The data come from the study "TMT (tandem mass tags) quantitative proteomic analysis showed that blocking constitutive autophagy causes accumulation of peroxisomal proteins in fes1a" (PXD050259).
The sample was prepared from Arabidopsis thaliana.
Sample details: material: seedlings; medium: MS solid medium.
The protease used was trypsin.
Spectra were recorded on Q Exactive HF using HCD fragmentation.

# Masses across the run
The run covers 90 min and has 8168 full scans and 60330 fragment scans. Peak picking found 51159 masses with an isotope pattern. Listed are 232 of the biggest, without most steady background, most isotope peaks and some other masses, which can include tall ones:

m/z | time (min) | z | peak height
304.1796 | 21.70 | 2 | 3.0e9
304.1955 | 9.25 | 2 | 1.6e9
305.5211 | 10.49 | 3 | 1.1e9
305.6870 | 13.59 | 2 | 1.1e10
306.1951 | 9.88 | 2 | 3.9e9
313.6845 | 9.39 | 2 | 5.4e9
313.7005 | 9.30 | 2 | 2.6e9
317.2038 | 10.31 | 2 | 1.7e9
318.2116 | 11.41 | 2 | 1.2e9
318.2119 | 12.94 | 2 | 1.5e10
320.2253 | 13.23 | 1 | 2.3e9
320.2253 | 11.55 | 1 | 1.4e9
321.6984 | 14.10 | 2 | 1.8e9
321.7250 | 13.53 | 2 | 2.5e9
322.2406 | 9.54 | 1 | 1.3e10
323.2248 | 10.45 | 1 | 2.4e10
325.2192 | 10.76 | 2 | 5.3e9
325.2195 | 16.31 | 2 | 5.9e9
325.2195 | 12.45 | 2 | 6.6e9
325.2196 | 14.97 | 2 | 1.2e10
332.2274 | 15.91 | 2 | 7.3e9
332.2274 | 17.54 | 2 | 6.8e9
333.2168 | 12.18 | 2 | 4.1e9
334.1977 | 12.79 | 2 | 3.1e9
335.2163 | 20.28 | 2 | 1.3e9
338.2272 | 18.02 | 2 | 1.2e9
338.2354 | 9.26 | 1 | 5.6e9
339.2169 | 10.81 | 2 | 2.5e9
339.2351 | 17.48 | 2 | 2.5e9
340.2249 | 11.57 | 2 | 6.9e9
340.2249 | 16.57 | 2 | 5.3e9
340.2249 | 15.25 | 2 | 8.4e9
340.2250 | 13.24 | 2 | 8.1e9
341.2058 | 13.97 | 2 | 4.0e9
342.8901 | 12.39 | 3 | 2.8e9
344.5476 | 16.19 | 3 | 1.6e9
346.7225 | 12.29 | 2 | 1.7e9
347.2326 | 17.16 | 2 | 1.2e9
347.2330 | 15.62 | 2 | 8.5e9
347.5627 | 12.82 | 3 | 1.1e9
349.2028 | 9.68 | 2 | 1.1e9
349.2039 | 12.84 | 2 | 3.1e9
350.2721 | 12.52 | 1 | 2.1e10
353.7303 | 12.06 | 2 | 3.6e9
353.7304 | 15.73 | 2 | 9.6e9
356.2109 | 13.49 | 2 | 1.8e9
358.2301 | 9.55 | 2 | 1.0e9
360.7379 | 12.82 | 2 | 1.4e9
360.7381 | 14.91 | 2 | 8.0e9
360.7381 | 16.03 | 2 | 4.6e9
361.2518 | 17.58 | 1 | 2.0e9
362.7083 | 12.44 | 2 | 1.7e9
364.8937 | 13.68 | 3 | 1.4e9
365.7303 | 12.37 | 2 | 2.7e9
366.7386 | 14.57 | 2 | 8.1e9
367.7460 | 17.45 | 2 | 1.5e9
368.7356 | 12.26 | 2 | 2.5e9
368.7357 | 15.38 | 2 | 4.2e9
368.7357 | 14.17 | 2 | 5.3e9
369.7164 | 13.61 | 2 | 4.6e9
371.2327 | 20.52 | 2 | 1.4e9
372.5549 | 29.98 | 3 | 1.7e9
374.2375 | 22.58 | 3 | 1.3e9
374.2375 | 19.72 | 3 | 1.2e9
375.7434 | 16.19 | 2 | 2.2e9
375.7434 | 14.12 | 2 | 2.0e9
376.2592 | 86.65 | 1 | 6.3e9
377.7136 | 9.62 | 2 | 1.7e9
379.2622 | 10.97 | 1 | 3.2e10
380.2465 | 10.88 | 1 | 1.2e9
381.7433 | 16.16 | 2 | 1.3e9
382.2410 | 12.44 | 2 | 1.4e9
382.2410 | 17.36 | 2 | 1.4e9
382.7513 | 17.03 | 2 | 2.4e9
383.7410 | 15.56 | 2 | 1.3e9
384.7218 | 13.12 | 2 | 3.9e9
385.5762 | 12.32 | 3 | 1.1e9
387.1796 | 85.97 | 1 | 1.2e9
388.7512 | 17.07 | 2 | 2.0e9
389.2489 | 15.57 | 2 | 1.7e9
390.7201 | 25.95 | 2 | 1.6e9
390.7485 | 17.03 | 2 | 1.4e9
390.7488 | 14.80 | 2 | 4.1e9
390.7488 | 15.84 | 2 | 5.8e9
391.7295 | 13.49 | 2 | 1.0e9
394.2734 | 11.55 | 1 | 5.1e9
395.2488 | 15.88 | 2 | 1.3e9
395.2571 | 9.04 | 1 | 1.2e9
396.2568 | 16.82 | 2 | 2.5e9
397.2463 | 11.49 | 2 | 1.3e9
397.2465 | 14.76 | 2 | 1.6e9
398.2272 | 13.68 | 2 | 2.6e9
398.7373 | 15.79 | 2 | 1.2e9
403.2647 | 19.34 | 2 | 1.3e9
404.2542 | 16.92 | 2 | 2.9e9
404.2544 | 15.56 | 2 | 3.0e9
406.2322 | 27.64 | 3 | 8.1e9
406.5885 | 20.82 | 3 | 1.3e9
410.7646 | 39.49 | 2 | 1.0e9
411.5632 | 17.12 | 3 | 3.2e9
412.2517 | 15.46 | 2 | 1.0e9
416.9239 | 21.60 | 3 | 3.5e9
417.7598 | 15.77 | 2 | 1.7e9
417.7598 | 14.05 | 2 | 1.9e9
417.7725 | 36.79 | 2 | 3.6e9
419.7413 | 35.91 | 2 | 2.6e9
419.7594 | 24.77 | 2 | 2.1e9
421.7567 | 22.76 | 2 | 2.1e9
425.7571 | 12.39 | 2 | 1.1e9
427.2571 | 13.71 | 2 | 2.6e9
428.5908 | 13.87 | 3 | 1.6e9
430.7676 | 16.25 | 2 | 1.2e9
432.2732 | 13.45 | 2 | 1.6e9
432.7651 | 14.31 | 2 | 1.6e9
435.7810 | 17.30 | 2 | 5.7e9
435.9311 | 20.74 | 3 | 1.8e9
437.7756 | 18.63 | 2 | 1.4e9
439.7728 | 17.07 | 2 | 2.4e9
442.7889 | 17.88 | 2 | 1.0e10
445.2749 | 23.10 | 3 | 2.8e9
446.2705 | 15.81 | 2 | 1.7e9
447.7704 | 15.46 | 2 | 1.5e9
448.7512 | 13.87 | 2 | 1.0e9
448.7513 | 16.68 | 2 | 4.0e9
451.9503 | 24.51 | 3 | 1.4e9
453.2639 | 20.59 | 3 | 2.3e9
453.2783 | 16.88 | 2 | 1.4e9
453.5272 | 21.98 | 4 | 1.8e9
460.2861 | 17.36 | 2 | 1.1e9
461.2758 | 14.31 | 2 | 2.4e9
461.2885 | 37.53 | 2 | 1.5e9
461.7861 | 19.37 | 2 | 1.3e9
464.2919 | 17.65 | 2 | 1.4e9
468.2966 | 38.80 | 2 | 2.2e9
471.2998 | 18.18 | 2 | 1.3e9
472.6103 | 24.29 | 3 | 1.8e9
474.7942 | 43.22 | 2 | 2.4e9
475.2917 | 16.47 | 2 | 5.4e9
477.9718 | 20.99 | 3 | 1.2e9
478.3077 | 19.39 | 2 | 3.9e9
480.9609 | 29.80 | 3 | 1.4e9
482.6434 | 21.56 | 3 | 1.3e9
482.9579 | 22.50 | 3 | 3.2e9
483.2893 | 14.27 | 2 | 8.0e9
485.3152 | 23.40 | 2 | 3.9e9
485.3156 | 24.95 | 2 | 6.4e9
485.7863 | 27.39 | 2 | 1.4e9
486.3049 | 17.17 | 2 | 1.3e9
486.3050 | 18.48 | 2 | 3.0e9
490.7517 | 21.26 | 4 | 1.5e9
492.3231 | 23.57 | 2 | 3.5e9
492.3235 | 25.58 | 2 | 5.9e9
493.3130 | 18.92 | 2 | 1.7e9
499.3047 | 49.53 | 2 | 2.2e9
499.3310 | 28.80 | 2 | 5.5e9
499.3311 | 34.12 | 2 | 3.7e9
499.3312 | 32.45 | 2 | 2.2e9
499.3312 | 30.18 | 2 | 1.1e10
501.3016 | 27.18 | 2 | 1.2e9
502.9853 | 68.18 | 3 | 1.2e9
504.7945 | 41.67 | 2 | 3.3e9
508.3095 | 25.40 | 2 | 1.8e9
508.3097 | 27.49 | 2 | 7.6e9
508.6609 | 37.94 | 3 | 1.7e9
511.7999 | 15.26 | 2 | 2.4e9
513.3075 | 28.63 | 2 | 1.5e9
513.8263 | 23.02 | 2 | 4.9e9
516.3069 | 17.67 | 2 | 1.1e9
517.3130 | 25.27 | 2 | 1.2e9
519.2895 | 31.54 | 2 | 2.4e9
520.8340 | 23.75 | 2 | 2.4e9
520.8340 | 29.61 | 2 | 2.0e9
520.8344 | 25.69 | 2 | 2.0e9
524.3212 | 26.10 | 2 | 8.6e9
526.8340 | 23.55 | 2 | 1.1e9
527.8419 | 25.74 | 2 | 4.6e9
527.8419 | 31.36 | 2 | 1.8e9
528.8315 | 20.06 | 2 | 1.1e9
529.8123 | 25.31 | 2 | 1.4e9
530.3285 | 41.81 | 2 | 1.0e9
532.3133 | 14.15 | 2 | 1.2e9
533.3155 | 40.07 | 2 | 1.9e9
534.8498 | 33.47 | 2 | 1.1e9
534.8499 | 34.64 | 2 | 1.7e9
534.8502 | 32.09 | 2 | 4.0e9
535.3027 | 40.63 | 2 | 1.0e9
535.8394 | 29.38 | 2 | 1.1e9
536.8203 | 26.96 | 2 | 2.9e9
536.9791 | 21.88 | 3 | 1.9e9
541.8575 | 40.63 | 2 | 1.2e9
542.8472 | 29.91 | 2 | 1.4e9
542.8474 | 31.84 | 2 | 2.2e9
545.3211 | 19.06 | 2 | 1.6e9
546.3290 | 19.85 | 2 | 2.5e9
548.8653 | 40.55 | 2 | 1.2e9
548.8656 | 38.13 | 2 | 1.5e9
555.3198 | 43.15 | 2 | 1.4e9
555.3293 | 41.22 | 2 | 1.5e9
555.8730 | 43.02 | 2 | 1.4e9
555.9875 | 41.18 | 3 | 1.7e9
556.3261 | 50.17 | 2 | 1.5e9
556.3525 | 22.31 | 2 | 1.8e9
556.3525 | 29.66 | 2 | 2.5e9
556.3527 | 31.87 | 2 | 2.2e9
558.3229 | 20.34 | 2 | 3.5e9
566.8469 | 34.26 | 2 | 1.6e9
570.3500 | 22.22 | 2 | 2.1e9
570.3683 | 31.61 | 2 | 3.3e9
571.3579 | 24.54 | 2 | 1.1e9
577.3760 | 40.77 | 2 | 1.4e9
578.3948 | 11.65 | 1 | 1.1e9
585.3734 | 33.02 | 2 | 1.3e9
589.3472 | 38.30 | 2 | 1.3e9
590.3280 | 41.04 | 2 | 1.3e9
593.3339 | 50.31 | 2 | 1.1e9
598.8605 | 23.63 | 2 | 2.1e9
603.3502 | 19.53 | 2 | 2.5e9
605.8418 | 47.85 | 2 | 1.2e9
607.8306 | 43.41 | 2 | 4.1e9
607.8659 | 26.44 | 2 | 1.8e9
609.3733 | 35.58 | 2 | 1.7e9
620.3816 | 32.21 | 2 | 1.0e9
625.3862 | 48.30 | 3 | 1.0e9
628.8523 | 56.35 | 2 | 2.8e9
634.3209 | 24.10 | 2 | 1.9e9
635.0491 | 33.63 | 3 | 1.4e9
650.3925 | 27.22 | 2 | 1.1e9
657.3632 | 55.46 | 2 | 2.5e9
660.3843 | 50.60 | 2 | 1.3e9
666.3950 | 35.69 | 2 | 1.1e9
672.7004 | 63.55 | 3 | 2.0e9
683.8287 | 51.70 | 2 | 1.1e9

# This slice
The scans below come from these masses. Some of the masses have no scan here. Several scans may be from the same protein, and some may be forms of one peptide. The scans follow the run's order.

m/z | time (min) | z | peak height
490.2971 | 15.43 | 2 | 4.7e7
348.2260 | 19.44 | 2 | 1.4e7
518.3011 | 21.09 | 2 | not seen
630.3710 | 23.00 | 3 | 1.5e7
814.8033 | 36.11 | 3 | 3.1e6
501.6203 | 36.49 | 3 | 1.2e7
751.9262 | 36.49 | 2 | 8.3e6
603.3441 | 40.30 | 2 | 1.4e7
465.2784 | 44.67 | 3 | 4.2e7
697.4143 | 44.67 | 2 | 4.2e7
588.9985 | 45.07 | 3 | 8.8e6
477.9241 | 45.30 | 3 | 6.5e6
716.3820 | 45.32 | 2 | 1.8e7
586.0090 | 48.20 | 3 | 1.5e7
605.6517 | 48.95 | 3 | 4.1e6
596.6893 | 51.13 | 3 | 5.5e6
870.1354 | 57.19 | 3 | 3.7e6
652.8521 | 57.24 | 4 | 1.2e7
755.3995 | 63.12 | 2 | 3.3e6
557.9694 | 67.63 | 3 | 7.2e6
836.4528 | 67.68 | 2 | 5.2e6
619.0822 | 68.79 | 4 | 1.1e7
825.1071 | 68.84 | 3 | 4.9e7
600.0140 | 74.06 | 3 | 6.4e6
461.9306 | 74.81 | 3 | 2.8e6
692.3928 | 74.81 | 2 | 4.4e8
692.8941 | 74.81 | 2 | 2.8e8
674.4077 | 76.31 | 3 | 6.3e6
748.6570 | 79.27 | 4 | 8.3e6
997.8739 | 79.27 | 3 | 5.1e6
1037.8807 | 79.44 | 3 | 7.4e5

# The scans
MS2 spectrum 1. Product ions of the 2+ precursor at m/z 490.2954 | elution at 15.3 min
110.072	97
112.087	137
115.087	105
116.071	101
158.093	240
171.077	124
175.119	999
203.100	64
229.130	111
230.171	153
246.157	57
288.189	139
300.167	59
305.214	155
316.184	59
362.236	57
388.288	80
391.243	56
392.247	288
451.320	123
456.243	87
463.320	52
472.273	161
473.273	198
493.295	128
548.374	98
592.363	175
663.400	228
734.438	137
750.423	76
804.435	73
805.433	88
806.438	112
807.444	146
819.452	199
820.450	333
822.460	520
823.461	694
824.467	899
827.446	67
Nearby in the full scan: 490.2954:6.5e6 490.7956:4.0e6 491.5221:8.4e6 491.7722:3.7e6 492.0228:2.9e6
Sequence: (+304.21)-STVAAAR - 90%
Peak identities: 175.119 [y1] | 246.157 [y2] | 392.247 [b1] | 493.295 [b2] | 592.363 [b3] | 663.400 [b4] | 734.438 [b5] | 158.093 [y1-NH3] | 229.130 [y2-NH3] | 300.167 [y3-NH3] | 112.087 [immonium R-NH3] | 305.214 [intact tag]

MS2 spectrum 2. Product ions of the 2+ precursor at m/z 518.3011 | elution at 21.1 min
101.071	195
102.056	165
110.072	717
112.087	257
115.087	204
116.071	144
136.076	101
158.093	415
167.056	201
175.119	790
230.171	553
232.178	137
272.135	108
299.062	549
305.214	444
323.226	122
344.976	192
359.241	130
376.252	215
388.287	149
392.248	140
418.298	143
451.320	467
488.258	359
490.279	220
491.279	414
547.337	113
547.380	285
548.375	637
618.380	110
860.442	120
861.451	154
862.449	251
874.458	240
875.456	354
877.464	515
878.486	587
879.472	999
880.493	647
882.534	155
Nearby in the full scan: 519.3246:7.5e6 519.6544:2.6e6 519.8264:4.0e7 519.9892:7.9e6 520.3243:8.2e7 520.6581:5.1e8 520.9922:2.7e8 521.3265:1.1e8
Sequence: (+304.21)-LEAQGGR via the M+1 peak - 90%
Peak identities: 175.119 [y1] | 488.258 [y5] | 418.298 [b1] | 547.337 [b2] | 618.380 [b3] | 158.093 [y1-NH3] | 272.135 [y3-NH3] | 101.071 [immonium Q] | 102.056 [immonium E] | 112.087 [immonium R-NH3] | 305.214 [intact tag]

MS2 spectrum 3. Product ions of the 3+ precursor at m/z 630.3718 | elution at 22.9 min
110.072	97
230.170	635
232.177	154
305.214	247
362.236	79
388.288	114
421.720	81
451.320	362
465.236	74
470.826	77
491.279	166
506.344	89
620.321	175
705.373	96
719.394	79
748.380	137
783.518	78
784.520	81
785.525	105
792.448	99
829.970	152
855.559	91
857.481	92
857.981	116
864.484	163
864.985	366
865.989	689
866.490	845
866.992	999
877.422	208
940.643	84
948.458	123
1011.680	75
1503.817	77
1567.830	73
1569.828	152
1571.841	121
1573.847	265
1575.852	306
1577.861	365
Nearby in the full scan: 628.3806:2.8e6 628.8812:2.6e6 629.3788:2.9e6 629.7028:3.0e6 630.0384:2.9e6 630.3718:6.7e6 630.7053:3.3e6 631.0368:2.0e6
Sequence: (+304.21)-GEEQEAGK(+304.21)K(+304.21) via the M+1 peak - 99%
Peak identities: 451.320 [y1] | 940.643 [y3] | 470.826 [y3^2] | 1011.680 [y4] | 506.344 [y4^2] | 362.236 [b1] | 491.279 [b2] | 620.321 [b3] | 748.380 [b4] | 877.422 [b5] | 948.458 [b6] | 719.394 [b8^2] | 305.214 [intact tag]

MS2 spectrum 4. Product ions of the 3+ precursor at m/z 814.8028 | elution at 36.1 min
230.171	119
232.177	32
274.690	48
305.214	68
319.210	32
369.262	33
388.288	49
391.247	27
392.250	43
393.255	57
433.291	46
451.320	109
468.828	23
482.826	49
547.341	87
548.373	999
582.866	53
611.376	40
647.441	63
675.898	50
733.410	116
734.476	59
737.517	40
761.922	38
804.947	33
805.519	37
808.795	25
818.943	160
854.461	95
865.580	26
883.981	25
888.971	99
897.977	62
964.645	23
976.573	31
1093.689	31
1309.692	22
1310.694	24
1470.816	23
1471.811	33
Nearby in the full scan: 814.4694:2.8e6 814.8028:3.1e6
Sequence: (+304.21)-K(+304.21)QVEAGEDGNASVPK(+304.21) via the M+1 peak - 99%
Peak identities: 451.320 [y1] | 548.373 [y2] | 274.690 [y2^2] | 647.441 [y3] | 734.476 [y4] | 976.573 [y7] | 737.517 [b1] | 369.262 [b1^2] | 865.580 [b2] | 433.291 [b2^2] | 964.645 [b3] | 482.826 [b3^2] | 1093.689 [b4] | 582.866 [b5^2] | 611.376 [b6^2] | 675.898 [b7^2] | 733.410 [b8^2] | 761.922 [b9^2] | 818.943 [b10^2] | 854.461 [b11^2] | 897.977 [b12^2] | 888.971 [b12-H2O^2] | 808.795 [precursor-NH3^3] | 305.214 [intact tag]

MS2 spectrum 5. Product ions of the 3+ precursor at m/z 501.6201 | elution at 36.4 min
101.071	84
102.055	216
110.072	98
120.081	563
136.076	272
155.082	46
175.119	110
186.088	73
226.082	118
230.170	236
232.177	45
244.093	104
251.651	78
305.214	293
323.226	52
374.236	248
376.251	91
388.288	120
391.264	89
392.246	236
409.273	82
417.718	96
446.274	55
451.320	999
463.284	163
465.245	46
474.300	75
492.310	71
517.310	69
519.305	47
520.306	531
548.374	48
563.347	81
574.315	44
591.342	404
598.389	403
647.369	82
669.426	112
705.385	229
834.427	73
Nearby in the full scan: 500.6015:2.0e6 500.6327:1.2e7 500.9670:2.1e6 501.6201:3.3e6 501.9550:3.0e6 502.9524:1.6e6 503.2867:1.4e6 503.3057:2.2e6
Sequence: (+304.21)-SQANEAFK(+304.21) - 99%
Peak identities: 451.320 [y1] | 598.389 [y2] | 669.426 [y3] | 392.246 [b1] | 520.306 [b2] | 591.342 [b3] | 705.385 [b4] | 834.427 [b5] | 574.315 [b3-NH3] | 492.310 [a2] | 563.347 [a3] | 186.088 [int(AN)] | 226.082 [int(NE-H2O)] | 244.093 [int(NE)] | 101.071 [immonium Q] | 102.055 [immonium E] | 120.081 [immonium F] | 305.214 [intact tag]

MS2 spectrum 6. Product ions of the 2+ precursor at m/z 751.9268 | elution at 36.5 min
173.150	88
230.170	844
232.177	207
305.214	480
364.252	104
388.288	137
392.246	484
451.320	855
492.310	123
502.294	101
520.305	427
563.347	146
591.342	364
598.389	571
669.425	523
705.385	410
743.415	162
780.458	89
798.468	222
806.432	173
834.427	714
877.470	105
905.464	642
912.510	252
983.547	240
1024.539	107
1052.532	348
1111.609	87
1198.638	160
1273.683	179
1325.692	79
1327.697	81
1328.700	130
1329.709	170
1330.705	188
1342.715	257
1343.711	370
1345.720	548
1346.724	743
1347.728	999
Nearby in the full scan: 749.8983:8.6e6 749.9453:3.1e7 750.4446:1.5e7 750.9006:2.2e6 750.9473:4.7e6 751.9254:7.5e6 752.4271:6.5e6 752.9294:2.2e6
Same neutral mass as scan 5, in a different charge state and at about the same time. Shared peaks include that scan's b1, b2, b3, b4, b5, y1, y2 and y3.
Sequence: (+304.21)-SQANEAFK(+304.21) - 99%
Peak identities: 451.320 [y1] | 598.389 [y2] | 669.425 [y3] | 798.468 [y4] | 912.510 [y5] | 983.547 [y6] | 1111.609 [y7] | 392.246 [b1] | 520.305 [b2] | 591.342 [b3] | 705.385 [b4] | 834.427 [b5] | 905.464 [b6] | 1052.532 [b7] | 780.458 [y4-H2O] | 502.294 [b2-H2O] | 364.252 [a1] | 492.310 [a2] | 563.347 [a3] | 806.432 [a5] | 877.470 [a6] | 1024.539 [a7] | 743.415 [precursor-NH3^2] | 305.214 [intact tag]

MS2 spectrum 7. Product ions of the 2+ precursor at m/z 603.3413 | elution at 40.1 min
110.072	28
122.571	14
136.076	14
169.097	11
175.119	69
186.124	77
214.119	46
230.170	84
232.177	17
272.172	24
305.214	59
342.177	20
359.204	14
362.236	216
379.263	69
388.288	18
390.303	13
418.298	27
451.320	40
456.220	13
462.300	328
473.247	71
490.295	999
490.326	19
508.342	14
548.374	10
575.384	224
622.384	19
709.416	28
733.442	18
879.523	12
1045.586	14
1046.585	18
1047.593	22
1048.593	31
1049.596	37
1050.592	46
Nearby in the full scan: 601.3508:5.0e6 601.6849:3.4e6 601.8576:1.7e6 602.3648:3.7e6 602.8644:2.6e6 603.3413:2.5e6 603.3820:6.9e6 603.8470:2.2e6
Sequence: (+304.21)-LLSDNPSR - 90%
Peak identities: 175.119 [y1] | 359.204 [y3] | 473.247 [y4] | 418.298 [b1] | 733.442 [b4] | 342.177 [y3-NH3] | 456.220 [y4-NH3] | 390.303 [a1] | 305.214 [intact tag]

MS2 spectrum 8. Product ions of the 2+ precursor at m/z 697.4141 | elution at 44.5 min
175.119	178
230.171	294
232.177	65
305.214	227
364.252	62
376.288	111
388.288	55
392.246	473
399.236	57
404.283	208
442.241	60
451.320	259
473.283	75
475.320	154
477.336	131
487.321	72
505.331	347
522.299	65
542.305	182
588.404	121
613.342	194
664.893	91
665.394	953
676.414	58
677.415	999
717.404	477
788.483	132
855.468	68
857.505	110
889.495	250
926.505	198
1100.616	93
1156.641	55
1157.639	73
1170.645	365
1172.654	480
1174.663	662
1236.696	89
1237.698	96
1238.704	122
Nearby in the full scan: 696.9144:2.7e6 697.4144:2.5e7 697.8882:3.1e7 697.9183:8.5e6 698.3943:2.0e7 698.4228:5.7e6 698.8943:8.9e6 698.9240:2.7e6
Sequence: (+304.21)-SLPDPEK(+304.21) - 90%
Peak identities: 451.320 [y1] | 677.415 [y3] | 889.495 [y5] | 392.246 [b1] | 505.331 [b2] | 717.404 [b4] | 487.321 [b2-H2O] | 364.252 [a1] | 477.336 [a2] | 305.214 [intact tag]

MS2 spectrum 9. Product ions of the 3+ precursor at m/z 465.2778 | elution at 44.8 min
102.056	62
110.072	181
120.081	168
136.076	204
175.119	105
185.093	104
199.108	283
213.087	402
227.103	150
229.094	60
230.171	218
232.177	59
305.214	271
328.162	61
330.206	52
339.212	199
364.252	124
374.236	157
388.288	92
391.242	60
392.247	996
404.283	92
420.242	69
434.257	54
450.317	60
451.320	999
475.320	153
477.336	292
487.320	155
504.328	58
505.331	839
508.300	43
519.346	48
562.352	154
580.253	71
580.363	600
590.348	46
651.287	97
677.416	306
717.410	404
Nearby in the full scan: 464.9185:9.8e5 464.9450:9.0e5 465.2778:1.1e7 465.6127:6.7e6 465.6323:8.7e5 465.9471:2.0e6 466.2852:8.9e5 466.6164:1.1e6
Same neutral mass as scan 8, at another charge and at about the same time. The peaks in common include that scan's b1, b2, b4, y1 and y3.
Sequence: (+304.21)-SLPDPEK(+304.21) - 95%
Peak identities: 451.320 [y1] | 580.363 [y2] | 677.416 [y3] | 339.212 [y3^2] | 392.247 [b1] | 505.331 [b2] | 717.410 [b4] | 562.352 [y2-H2O] | 330.206 [y3-H2O^2] | 487.320 [b2-H2O] | 364.252 [a1] | 477.336 [a2] | 185.093 [int(PD-CO)] | 199.108 [int(PE-CO)] | 213.087 [int(PD)] | 227.103 [int(PE)] | 102.056 [immonium E] | 305.214 [intact tag]

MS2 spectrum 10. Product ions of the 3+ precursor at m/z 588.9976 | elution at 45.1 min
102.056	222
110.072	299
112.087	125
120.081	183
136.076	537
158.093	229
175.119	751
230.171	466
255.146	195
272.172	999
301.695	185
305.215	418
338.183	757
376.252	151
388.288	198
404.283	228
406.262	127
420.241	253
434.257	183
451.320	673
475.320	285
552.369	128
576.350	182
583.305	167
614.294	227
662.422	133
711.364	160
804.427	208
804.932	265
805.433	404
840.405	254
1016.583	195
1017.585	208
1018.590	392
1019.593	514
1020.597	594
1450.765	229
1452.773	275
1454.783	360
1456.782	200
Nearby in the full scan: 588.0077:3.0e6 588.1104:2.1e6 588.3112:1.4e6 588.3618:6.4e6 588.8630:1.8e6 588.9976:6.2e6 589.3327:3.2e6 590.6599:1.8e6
Sequence: (+304.21)-EK(+304.21)GVEFEYR - 99%
Peak identities: 175.119 [y1] | 338.183 [y2] | 614.294 [y4] | 434.257 [b1] | 576.350 [b5^2] | 158.093 [y1-NH3] | 406.262 [a1] | 102.056 [immonium E] | 112.087 [immonium R-NH3] | 120.081 [immonium F] | 136.076 [immonium Y] | 305.215 [intact tag]

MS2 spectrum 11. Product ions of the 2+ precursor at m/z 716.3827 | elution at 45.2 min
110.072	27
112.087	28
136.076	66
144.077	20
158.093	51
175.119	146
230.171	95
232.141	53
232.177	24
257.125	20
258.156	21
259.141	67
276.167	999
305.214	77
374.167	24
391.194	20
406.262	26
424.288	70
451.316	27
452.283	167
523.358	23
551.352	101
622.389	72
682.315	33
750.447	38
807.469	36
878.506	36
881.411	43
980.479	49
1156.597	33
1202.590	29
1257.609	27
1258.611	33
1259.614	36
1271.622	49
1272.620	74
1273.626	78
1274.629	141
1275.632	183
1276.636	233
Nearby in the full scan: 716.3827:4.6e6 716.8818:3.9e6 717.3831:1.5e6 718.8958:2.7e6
Sequence: (+304.21)-FVAQGAYDTR - 99%
Peak identities: 175.119 [y1] | 276.167 [y2] | 391.194 [y3] | 682.315 [y6] | 881.411 [y8] | 980.479 [y9] | 452.283 [b1] | 551.352 [b2] | 622.389 [b3] | 750.447 [b4] | 807.469 [b5] | 878.506 [b6] | 1156.597 [b8] | 158.093 [y1-NH3] | 258.156 [y2-H2O] | 259.141 [y2-NH3] | 374.167 [y3-NH3] | 424.288 [a1] | 523.358 [a2] | 257.125 [int(AQG)] | 112.087 [immonium R-NH3] | 136.076 [immonium Y] | 305.214 [intact tag]

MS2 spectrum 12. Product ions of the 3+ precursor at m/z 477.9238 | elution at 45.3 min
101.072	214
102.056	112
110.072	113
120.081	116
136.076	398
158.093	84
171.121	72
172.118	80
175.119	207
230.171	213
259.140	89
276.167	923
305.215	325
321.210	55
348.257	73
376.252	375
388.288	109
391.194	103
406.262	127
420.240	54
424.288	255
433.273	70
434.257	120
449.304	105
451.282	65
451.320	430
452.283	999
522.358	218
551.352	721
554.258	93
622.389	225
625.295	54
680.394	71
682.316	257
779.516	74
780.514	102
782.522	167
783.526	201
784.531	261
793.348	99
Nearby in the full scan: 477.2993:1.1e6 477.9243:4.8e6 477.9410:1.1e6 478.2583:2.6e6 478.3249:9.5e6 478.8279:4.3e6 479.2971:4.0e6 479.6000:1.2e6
Same neutral mass as scan 11, in a different charge state and at about the same time. Recurring here: scan 11's b1, b2, b3, y1, y2, y3 and y6.
Sequence: (+304.21)-FVAQGAYDTR - 99%
Peak identities: 175.119 [y1] | 276.167 [y2] | 391.194 [y3] | 554.258 [y4] | 625.295 [y5] | 682.316 [y6] | 452.283 [b1] | 551.352 [b2] | 622.389 [b3] | 158.093 [y1-NH3] | 259.140 [y2-NH3] | 793.348 [y7-NH3] | 424.288 [a1] | 101.072 [immonium Q] | 120.081 [immonium F] | 136.076 [immonium Y] | 305.215 [intact tag]

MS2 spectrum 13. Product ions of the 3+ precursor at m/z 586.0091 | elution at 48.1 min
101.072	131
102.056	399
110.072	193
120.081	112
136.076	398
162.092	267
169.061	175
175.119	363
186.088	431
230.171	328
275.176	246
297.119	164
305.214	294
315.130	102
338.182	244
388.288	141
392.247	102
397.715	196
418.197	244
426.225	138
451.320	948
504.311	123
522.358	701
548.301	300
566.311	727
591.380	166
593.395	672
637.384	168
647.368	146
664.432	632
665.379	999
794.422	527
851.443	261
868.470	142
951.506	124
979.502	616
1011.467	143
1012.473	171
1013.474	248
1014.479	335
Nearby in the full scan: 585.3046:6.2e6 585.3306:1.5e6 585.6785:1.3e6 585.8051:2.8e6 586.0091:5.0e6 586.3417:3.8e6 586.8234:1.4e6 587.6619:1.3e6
Sequence: (+304.21)-SSSVEGQIAAAK(+304.21) - 99%
Peak identities: 451.320 [y1] | 522.358 [y2] | 593.395 [y3] | 664.432 [y4] | 392.247 [b1] | 566.311 [b3] | 665.379 [b4] | 794.422 [b5] | 851.443 [b6] | 979.502 [b7] | 548.301 [b3-H2O] | 647.368 [b4-H2O] | 637.384 [a4] | 951.506 [a7] | 186.088 [int(GQ)] | 297.119 [int(EGQ-H2O)] | 315.130 [int(EGQ)] | 101.072 [immonium Q] | 102.056 [immonium E] | 305.214 [intact tag]

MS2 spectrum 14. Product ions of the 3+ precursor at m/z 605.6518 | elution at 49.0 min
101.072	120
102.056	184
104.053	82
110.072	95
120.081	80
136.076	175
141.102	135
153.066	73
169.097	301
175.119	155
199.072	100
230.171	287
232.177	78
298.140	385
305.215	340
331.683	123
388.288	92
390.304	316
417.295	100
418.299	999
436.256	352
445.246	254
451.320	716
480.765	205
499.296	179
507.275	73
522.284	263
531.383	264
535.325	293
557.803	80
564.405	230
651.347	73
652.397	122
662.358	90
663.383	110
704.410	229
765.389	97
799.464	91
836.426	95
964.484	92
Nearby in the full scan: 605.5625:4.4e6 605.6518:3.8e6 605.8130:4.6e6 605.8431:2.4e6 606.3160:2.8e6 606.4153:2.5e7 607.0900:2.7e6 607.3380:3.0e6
Sequence: (+304.21)-MVQSTGAANAEYLR - 99%
Peak identities: 175.119 [y1] | 651.347 [y5] | 765.389 [y6] | 836.426 [y7] | 964.484 [y9] | 436.256 [b1] | 535.325 [b2] | 663.383 [b3] | 101.072 [immonium Q] | 102.056 [immonium E] | 104.053 [immonium M] | 136.076 [immonium Y] | 305.215 [intact tag]

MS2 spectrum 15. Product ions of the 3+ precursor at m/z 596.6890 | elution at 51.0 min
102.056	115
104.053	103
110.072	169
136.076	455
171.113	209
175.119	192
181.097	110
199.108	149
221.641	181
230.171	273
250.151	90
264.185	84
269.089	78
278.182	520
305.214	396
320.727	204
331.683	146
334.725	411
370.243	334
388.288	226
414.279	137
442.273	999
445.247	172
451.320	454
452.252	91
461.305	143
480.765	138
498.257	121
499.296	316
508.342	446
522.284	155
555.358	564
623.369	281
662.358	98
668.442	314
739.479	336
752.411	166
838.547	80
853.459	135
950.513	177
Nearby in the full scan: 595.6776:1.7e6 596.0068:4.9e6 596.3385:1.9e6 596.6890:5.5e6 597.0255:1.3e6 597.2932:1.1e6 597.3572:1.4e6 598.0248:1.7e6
Sequence: (+304.21)-HLLAVPTEDGK(+304.21) - 99%
Peak identities: 451.320 [y1] | 508.342 [y2] | 623.369 [y3] | 752.411 [y4] | 853.459 [y5] | 950.513 [y6] | 442.273 [b1] | 221.641 [b1^2] | 555.358 [b2] | 278.182 [b2^2] | 668.442 [b3] | 334.725 [b3^2] | 739.479 [b4] | 370.243 [b4^2] | 838.547 [b5] | 414.279 [a1] | 171.113 [int(AV)] | 181.097 [int(PT-H2O)] | 199.108 [int(PT)] | 102.056 [immonium E] | 110.072 [immonium H] | 305.214 [intact tag]

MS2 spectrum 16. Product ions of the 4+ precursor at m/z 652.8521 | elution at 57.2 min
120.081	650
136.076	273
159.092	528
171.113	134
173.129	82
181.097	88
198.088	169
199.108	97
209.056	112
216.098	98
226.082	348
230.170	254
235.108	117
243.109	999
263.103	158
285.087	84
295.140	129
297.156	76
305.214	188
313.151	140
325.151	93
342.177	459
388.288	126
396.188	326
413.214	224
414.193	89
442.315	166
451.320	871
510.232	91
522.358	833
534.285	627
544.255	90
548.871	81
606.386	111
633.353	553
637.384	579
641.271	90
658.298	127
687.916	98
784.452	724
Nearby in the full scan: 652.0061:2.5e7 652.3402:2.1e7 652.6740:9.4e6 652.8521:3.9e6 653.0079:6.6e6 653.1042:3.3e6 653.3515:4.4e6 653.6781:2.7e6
Sequence: (+304.21)-GGDVWDDGGAYDNVK(+304.21)K(+304.21) - 90%
Peak identities: 451.320 [y1] | 442.315 [y2^2] | 548.871 [y4^2] | 606.386 [y5^2] | 687.916 [y6^2] | 534.285 [b3] | 633.353 [b4] | 136.076 [immonium Y] | 159.092 [immonium W] | 305.214 [intact tag]

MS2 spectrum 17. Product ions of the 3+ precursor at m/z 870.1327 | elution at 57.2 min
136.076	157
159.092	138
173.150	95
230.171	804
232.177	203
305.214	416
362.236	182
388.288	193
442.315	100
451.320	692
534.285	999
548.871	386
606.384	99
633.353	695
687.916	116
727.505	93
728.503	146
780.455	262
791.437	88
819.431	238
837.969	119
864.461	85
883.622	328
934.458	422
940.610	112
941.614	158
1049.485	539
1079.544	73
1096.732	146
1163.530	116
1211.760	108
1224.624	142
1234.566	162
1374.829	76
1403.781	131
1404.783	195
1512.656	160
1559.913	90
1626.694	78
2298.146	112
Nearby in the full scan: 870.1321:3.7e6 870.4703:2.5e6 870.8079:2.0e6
Same neutral mass as scan 16, in a different charge state and at about the same time. The peaks in common include scan 16's b3, b4, y1, y2^2, y4^2, y5^2 and y6^2.
Sequence: (+304.21)-GGDVWDDGGAYDNVK(+304.21)K(+304.21) - 99%
Peak identities: 451.320 [y1] | 883.622 [y2] | 442.315 [y2^2] | 1096.732 [y4] | 548.871 [y4^2] | 1211.760 [y5] | 606.384 [y5^2] | 1374.829 [y6] | 687.916 [y6^2] | 1559.913 [y9] | 780.455 [y9^2] | 837.969 [y10^2] | 362.236 [b1] | 534.285 [b3] | 633.353 [b4] | 819.431 [b5] | 934.458 [b6] | 1049.485 [b7] | 1163.530 [b9] | 1234.566 [b10] | 1512.656 [b12] | 1626.694 [b13] | 1079.544 [b15^2] | 791.437 [a5] | 864.461 [precursor-NH3^3] | 136.076 [immonium Y] | 159.092 [immonium W] | 305.214 [intact tag]

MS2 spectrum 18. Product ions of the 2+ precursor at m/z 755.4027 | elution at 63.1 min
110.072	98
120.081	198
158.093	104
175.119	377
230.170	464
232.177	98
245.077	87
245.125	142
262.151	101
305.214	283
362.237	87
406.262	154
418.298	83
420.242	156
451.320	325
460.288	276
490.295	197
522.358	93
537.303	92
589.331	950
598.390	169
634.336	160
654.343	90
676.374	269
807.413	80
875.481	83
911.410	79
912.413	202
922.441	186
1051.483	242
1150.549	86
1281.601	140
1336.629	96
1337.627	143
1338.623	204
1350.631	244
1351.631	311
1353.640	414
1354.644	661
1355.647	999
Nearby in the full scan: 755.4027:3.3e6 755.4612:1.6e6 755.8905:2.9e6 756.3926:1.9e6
Sequence: (+304.21)-TMMEDFK(+304.21) - 90%
Peak identities: 451.320 [y1] | 598.390 [y2] | 406.262 [b1] | 537.303 [b2] | 912.413 [b5] | 120.081 [immonium F] | 305.214 [intact tag]
Likely also present: (+304.21)-GGAWMDEVVSR (2+), giving 175.119 [y1] | 262.151 [y2] | 460.288 [y4] | 490.295 [b3] | 589.331 [y5] | 676.374 [b4] | 807.413 [b5] | 922.441 [b6] | 1051.483 [b7] | 1150.549 [b8]

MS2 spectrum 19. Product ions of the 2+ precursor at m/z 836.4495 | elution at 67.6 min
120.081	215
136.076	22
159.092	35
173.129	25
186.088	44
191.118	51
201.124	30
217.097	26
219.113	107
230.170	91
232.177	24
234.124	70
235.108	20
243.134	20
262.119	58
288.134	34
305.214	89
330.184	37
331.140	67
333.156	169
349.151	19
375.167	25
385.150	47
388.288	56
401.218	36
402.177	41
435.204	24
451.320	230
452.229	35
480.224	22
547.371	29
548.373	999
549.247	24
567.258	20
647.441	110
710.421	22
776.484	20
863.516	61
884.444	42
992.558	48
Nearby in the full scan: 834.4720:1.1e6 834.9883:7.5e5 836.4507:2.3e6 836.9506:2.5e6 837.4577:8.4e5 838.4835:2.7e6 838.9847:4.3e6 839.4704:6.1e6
Sequence: FANFSIESEVPK(+304.21) - 99%
Peak identities: 451.320 [y1] | 548.373 [y2] | 647.441 [y3] | 776.484 [y4] | 863.516 [y5] | 992.558 [y6] | 219.113 [b2] | 333.156 [b3] | 480.224 [b4] | 567.258 [b5] | 549.247 [b5-H2O] | 191.118 [a2] | 452.229 [a4] | 173.129 [int(SI-CO)] | 186.088 [int(AN)] | 201.124 [int(SI)] | 217.097 [int(FS-H2O)] | 234.124 [int(NF-CO)] | 235.108 [int(FS)] | 243.134 [int(IE)] | 262.119 [int(NF)] | 331.140 [int(NFS-H2O)] | 349.151 [int(NFS)] | 120.081 [immonium F] | 305.214 [intact tag]

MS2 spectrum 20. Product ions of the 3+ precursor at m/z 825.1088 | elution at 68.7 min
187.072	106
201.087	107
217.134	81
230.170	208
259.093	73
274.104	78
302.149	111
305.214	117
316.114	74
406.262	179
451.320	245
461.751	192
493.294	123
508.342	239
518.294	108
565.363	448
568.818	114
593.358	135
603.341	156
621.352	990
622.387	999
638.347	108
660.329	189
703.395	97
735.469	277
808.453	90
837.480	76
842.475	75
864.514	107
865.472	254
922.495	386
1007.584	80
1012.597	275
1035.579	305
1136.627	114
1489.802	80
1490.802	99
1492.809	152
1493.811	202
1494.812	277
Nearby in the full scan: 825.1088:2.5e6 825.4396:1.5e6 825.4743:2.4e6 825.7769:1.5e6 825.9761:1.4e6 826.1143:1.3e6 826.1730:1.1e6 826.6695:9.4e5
Sequence: (+304.21)-TSQPFGLTSGEEAELGGGK(+304.21) - 99%
Peak identities: 451.320 [y1] | 508.342 [y2] | 565.363 [y3] | 622.387 [y4] | 735.469 [y5] | 864.514 [y6] | 406.262 [b1] | 493.294 [b2] | 621.352 [b3] | 865.472 [b5] | 922.495 [b6] | 1035.579 [b7] | 1136.627 [b8] | 603.341 [b3-H2O] | 593.358 [a3] | 837.480 [a5] | 1007.584 [a7] | 187.072 [int(GE)] | 201.087 [int(EA)] | 259.093 [int(EE)] | 274.104 [int(SGE)] | 302.149 [int(PFG)] | 316.114 [int(GEE)] | 305.214 [intact tag]

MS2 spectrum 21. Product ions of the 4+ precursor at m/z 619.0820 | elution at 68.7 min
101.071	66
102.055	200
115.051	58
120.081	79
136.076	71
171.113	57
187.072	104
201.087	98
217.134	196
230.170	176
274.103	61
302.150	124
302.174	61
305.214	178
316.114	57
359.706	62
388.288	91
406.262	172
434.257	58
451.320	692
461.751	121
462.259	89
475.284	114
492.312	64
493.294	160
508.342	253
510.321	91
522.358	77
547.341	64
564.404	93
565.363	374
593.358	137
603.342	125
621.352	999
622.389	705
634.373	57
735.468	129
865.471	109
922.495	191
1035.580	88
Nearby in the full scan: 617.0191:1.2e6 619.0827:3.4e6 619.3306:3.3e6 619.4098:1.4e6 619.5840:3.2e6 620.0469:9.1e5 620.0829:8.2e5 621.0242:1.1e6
The same neutral mass as scan 20, in a different charge state and at about the same time. The peaks in common include that scan's b5, b6, b7, y1, y2, y3, y4 and y5.
Sequence: (+304.21)-TSQPFGLTSGEEAELGGGK(+304.21) - 99%
Peak identities: 451.320 [y1] | 508.342 [y2] | 565.363 [y3] | 622.389 [y4] | 735.468 [y5] | 406.262 [b1] | 493.294 [b2] | 621.352 [b3] | 865.471 [b5] | 922.495 [b6] | 1035.580 [b7] | 475.284 [b2-H2O] | 603.342 [b3-H2O] | 593.358 [a3] | 115.051 [int(GG)] | 171.113 [int(GL)] | 187.072 [int(GE)] | 201.087 [int(EA)] | 274.103 [int(SGE)] | 302.150 [int(PFG)] | 316.114 [int(GEE)] | 101.071 [immonium Q] | 102.055 [immonium E] | 120.081 [immonium F] | 305.214 [intact tag]

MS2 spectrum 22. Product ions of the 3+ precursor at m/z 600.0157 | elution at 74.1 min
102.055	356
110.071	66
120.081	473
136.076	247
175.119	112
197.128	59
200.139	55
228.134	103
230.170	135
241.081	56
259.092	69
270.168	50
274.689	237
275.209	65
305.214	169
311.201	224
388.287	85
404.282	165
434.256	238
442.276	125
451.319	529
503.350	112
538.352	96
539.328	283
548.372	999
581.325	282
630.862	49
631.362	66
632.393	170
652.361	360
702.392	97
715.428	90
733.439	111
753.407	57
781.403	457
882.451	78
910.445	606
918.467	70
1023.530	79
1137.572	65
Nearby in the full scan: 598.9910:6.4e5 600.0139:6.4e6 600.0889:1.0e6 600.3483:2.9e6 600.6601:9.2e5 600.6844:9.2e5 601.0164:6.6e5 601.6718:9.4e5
Sequence: (+304.21)-EFAEELNLPK(+304.21) - 99%
Peak identities: 451.319 [y1] | 548.372 [y2] | 274.689 [y2^2] | 434.256 [b1] | 581.325 [b2] | 652.361 [b3] | 781.403 [b4] | 910.445 [b5] | 1023.530 [b6] | 1137.572 [b7] | 753.407 [a4] | 882.451 [a5] | 200.139 [int(LN-CO)] | 228.134 [int(LN)] | 241.081 [int(EE-H2O)] | 259.092 [int(EE)] | 102.055 [immonium E] | 120.081 [immonium F] | 305.214 [intact tag]

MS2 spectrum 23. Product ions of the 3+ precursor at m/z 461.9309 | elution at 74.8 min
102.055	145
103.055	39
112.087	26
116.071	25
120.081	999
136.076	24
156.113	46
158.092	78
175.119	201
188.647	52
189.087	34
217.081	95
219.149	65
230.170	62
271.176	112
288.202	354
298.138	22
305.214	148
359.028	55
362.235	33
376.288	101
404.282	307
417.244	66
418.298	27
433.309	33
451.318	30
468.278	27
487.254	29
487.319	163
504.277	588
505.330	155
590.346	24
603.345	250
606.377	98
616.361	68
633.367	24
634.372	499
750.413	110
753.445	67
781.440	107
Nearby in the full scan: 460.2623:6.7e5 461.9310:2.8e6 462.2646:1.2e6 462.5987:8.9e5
Sequence: (+304.21)-VTEFVSELR - 99%
Peak identities: 175.119 [y1] | 288.202 [y2] | 417.244 [y3] | 504.277 [y4] | 603.345 [y5] | 750.413 [y6] | 404.282 [b1] | 505.330 [b2] | 634.372 [b3] | 781.440 [b4] | 158.092 [y1-NH3] | 271.176 [y2-NH3] | 487.254 [y4-NH3] | 487.319 [b2-H2O] | 616.361 [b3-H2O] | 376.288 [a1] | 606.377 [a3] | 753.445 [a4] | 189.087 [int(SE-CO)] | 217.081 [int(SE)] | 102.055 [immonium E] | 112.087 [immonium R-NH3] | 120.081 [immonium F] | 305.214 [intact tag]

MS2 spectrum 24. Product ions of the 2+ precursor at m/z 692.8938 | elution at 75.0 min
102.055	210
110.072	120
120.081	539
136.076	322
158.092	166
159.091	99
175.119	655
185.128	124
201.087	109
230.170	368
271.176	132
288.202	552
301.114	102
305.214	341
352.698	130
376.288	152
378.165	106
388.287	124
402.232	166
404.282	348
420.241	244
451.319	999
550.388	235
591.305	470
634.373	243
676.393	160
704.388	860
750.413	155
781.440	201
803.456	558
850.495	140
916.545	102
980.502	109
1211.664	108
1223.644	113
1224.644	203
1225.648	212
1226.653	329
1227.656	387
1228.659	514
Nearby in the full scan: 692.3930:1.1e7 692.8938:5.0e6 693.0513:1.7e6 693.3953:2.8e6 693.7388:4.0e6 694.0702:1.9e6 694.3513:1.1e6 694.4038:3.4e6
Sequence: (+304.21)-VTEFVSELR via the M+1 peak - 99%
Peak identities: 175.119 [y1] | 288.202 [y2] | 750.413 [y6] | 980.502 [y8] | 404.282 [b1] | 634.373 [b3] | 781.440 [b4] | 158.092 [y1-NH3] | 271.176 [y2-NH3] | 376.288 [a1] | 378.165 [int(TEF)] | 102.055 [immonium E] | 120.081 [immonium F] | 305.214 [intact tag]

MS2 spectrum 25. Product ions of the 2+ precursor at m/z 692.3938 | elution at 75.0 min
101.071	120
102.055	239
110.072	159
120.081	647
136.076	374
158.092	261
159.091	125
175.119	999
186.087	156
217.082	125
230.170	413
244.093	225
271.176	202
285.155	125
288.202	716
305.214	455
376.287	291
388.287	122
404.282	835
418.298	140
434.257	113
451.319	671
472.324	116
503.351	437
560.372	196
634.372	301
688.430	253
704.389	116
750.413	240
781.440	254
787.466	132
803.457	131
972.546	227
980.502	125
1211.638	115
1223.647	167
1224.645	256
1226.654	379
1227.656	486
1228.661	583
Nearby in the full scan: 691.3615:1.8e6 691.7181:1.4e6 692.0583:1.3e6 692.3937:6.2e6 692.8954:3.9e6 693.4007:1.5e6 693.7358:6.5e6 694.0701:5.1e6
Same neutral mass as scan 23, at another charge and at about the same time. Recurring here: scan 23's b1, b3, b4, y1, y2 and y6.
Sequence: (+304.21)-VTEFVSELR - 99%
Peak identities: 175.119 [y1] | 288.202 [y2] | 750.413 [y6] | 980.502 [y8] | 404.282 [b1] | 634.372 [b3] | 781.440 [b4] | 158.092 [y1-NH3] | 271.176 [y2-NH3] | 376.287 [a1] | 217.082 [int(SE)] | 102.055 [immonium E] | 120.081 [immonium F] | 305.214 [intact tag]

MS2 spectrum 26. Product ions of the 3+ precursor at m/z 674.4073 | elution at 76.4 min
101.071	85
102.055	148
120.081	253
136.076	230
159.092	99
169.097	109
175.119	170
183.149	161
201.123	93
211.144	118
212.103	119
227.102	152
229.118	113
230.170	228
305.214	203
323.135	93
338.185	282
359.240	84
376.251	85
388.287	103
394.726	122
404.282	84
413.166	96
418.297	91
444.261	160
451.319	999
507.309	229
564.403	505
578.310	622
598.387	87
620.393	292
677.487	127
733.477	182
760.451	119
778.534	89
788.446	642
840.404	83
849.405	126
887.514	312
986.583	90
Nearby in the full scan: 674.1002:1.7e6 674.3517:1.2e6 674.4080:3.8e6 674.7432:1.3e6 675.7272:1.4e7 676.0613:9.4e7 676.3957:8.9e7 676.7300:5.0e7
Sequence: (+304.21)-ASDPLVVEQTLLK(+304.21) - 99%
Peak identities: 451.319 [y1] | 564.403 [y2] | 677.487 [y3] | 778.534 [y4] | 376.251 [b1] | 578.310 [b3] | 788.446 [b5] | 887.514 [b6] | 986.583 [b7] | 760.451 [a5] | 183.149 [int(PL-CO)] | 201.123 [int(VE-CO)] | 211.144 [int(PL)] | 229.118 [int(VE)] | 101.071 [immonium Q] | 102.055 [immonium E] | 305.214 [intact tag]

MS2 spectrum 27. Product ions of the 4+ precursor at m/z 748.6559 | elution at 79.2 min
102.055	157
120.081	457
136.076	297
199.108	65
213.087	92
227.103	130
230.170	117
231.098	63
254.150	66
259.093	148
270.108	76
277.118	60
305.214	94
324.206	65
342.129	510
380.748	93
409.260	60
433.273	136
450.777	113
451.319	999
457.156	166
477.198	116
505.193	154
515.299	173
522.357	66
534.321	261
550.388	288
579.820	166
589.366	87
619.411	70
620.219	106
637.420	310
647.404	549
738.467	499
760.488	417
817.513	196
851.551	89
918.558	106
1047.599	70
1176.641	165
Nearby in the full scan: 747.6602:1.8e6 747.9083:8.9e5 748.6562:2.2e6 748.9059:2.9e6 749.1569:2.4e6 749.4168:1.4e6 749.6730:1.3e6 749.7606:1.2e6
Sequence: (+304.21)-QTLLGTEEFVVDPEDYITSVK(+304.21) - 99%
Peak identities: 451.319 [y1] | 550.388 [y2] | 637.420 [y3] | 738.467 [y4] | 851.551 [y5] | 433.273 [b1] | 534.321 [b2] | 647.404 [b3] | 760.488 [b4] | 817.513 [b5] | 918.558 [b6] | 1047.599 [b7] | 1176.641 [b8] | 619.411 [a3] | 199.108 [int(PE-CO)] | 213.087 [int(DP)] | 227.103 [int(PE)] | 231.098 [int(TE)] | 259.093 [int(EE)] | 277.118 [int(EF)] | 342.129 [int(DPE)] | 457.156 [int(DPED)] | 505.193 [int(PEDY)] | 102.055 [immonium E] | 120.081 [immonium F] | 136.076 [immonium Y] | 305.214 [intact tag]

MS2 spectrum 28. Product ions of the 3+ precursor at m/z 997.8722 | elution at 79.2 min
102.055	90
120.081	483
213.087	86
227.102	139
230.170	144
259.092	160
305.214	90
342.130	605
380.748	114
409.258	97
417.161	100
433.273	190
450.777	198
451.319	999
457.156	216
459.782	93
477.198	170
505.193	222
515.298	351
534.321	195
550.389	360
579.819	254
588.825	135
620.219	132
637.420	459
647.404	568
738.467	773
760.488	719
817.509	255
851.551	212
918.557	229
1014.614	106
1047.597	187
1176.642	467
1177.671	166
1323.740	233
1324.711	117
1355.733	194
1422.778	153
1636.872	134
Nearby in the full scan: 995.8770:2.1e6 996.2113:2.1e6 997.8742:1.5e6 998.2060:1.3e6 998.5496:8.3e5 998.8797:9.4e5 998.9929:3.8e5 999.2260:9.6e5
The same neutral mass as scan 27, in a different charge state and at about the same time. Shared peaks include that scan's b6, b7, b8, y1, y2, y3, y4 and y5.
Sequence: (+304.21)-QTLLGTEEFVVDPEDYITSVK(+304.21) - 99%
Peak identities: 451.319 [y1] | 550.389 [y2] | 637.420 [y3] | 738.467 [y4] | 851.551 [y5] | 1014.614 [y6] | 1355.733 [y9] | 433.273 [b1] | 534.321 [b2] | 647.404 [b3] | 760.488 [b4] | 817.509 [b5] | 918.557 [b6] | 1047.597 [b7] | 1176.642 [b8] | 1422.778 [b10] | 1636.872 [b12] | 213.087 [int(DP)] | 227.102 [int(PE)] | 259.092 [int(EE)] | 342.130 [int(DPE)] | 417.161 [int(GTEE)] | 457.156 [int(DPED)] | 505.193 [int(PEDY)] | 102.055 [immonium E] | 120.081 [immonium F] | 305.214 [intact tag]

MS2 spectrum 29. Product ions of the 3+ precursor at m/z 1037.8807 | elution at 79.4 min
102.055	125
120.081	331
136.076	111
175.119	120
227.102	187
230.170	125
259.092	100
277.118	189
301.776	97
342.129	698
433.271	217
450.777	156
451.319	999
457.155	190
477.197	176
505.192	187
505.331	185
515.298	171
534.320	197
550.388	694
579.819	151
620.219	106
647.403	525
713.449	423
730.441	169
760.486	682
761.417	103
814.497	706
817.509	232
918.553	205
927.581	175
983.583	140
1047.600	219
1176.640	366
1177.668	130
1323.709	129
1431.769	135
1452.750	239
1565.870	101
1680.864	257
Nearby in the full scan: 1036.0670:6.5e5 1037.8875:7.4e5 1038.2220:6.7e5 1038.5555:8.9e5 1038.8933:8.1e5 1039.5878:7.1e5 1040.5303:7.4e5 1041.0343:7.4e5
Sequence: (+304.21)-QTLLGTEEFEIDPEDYITYVK(+304.21) - 99%
Peak identities: 451.319 [y1] | 550.388 [y2] | 713.449 [y3] | 814.497 [y4] | 927.581 [y5] | 1431.769 [y9] | 433.271 [b1] | 534.320 [b2] | 647.403 [b3] | 760.486 [b4] | 817.509 [b5] | 918.553 [b6] | 1047.600 [b7] | 1176.640 [b8] | 1323.709 [b9] | 1452.750 [b10] | 1680.864 [b12] | 227.102 [int(PE)] | 259.092 [int(EE)] | 277.118 [int(EF)] | 342.129 [int(DPE)] | 457.155 [int(DPED)] | 505.192 [int(PEDY)] | 102.055 [immonium E] | 120.081 [immonium F] | 136.076 [immonium Y]

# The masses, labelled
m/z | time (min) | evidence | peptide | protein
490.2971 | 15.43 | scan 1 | (+304.21)-STVAAAR | CSI1
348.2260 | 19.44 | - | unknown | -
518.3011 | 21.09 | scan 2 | (+304.21)-LEAQGGR via the M+1 peak | JAL35
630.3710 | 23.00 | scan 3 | (+304.21)-GEEQEAGK(+304.21)K(+304.21) via the M+1 peak | GSTU19 (or a close relative)
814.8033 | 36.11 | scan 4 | (+304.21)-K(+304.21)QVEAGEDGNASVPK(+304.21) via the M+1 peak | RABA1B
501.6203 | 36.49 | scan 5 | (+304.21)-SQANEAFK(+304.21) | PAPP5
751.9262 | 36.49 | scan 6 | (+304.21)-SQANEAFK(+304.21) | PAPP5
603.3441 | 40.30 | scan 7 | (+304.21)-LLSDNPSR | CSI1
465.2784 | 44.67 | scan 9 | (+304.21)-SLPDPEK(+304.21) | GSTU19
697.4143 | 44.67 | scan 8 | (+304.21)-SLPDPEK(+304.21) | GSTU19
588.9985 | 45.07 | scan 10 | (+304.21)-EK(+304.21)GVEFEYR | GSTU19 (or a close relative)
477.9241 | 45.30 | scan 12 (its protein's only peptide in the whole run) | (+304.21)-FVAQGAYDTR | VHA-B2 (rests on one peptide)
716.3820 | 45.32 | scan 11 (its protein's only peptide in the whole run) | (+304.21)-FVAQGAYDTR | VHA-B2 (rests on one peptide)
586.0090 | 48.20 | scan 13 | (+304.21)-SSSVEGQIAAAK(+304.21) | CSI1
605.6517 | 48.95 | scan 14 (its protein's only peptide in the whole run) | (+304.21)-MVQSTGAANAEYLR | ABCC2 (rests on one peptide)
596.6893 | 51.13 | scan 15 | (+304.21)-HLLAVPTEDGK(+304.21) | RABA1B
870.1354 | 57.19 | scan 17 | (+304.21)-GGDVWDDGGAYDNVK(+304.21)K(+304.21) | JAL35
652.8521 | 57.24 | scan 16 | (+304.21)-GGDVWDDGGAYDNVK(+304.21)K(+304.21) | JAL35
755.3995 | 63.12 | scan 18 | (+304.21)-TMMEDFK(+304.21) | PAPP5
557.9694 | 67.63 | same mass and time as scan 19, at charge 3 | FANFSIESEVPK(+304.21) | GSTU19
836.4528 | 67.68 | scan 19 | FANFSIESEVPK(+304.21) | GSTU19
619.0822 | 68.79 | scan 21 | (+304.21)-TSQPFGLTSGEEAELGGGK(+304.21) | JAL35
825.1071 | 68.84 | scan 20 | (+304.21)-TSQPFGLTSGEEAELGGGK(+304.21) | JAL35
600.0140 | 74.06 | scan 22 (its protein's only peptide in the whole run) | (+304.21)-EFAEELNLPK(+304.21) | AIG2LD (rests on one peptide)
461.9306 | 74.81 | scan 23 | (+304.21)-VTEFVSELR | GSTU19
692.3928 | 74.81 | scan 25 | (+304.21)-VTEFVSELR | GSTU19
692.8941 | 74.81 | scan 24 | (+304.21)-VTEFVSELR via the M+1 peak | GSTU19
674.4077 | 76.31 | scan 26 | (+304.21)-ASDPLVVEQTLLK(+304.21) | CSI1
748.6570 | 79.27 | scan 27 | (+304.21)-QTLLGTEEFVVDPEDYITSVK(+304.21) | JAL35
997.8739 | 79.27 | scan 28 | (+304.21)-QTLLGTEEFVVDPEDYITSVK(+304.21) | JAL35
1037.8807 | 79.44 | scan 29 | (+304.21)-QTLLGTEEFEIDPEDYITYVK(+304.21) | JAL35

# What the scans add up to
- Scans 1, 7, 13 and 26: 4 peptides of Protein CELLULOSE SYNTHASE INTERACTIVE 1 (CSI1, F4IIM1). These scans cover residues 158-169, 404-416, 1350-1357 and 1403-1409 of its 2150 residues.
- Scans 2, 16, 17, 20, 21, 27, 28 and 29: 5 peptides of Jacalin-related lectin 35 (JAL35, O04309). These scans cover residues 5-11, 58-78, 104-122, 166-181 and 212-232 of its 451 residues.
- Scans 3, 8, 9, 10, 19, 23, 24 and 25: 5 peptides of Glutathione S-transferase U19 (GSTU19, Q9ZRW8). These scans cover residues 25-33, 118-126, 170-181 and 198-213 of its 219 residues. 2 of the peptides could also come from a close relative.
- Scans 4 and 15: 2 peptides of Ras-related protein RABA1b (RABA1B, Q39222). These scans cover residues 132-142 and 181-195 of its 216 residues.
- Scans 5, 6 and 18: 2 peptides of Serine/threonine-protein phosphatase 5 (PAPP5, Q84XU2). These scans cover residues 18-25 and 233-239 of its 538 residues.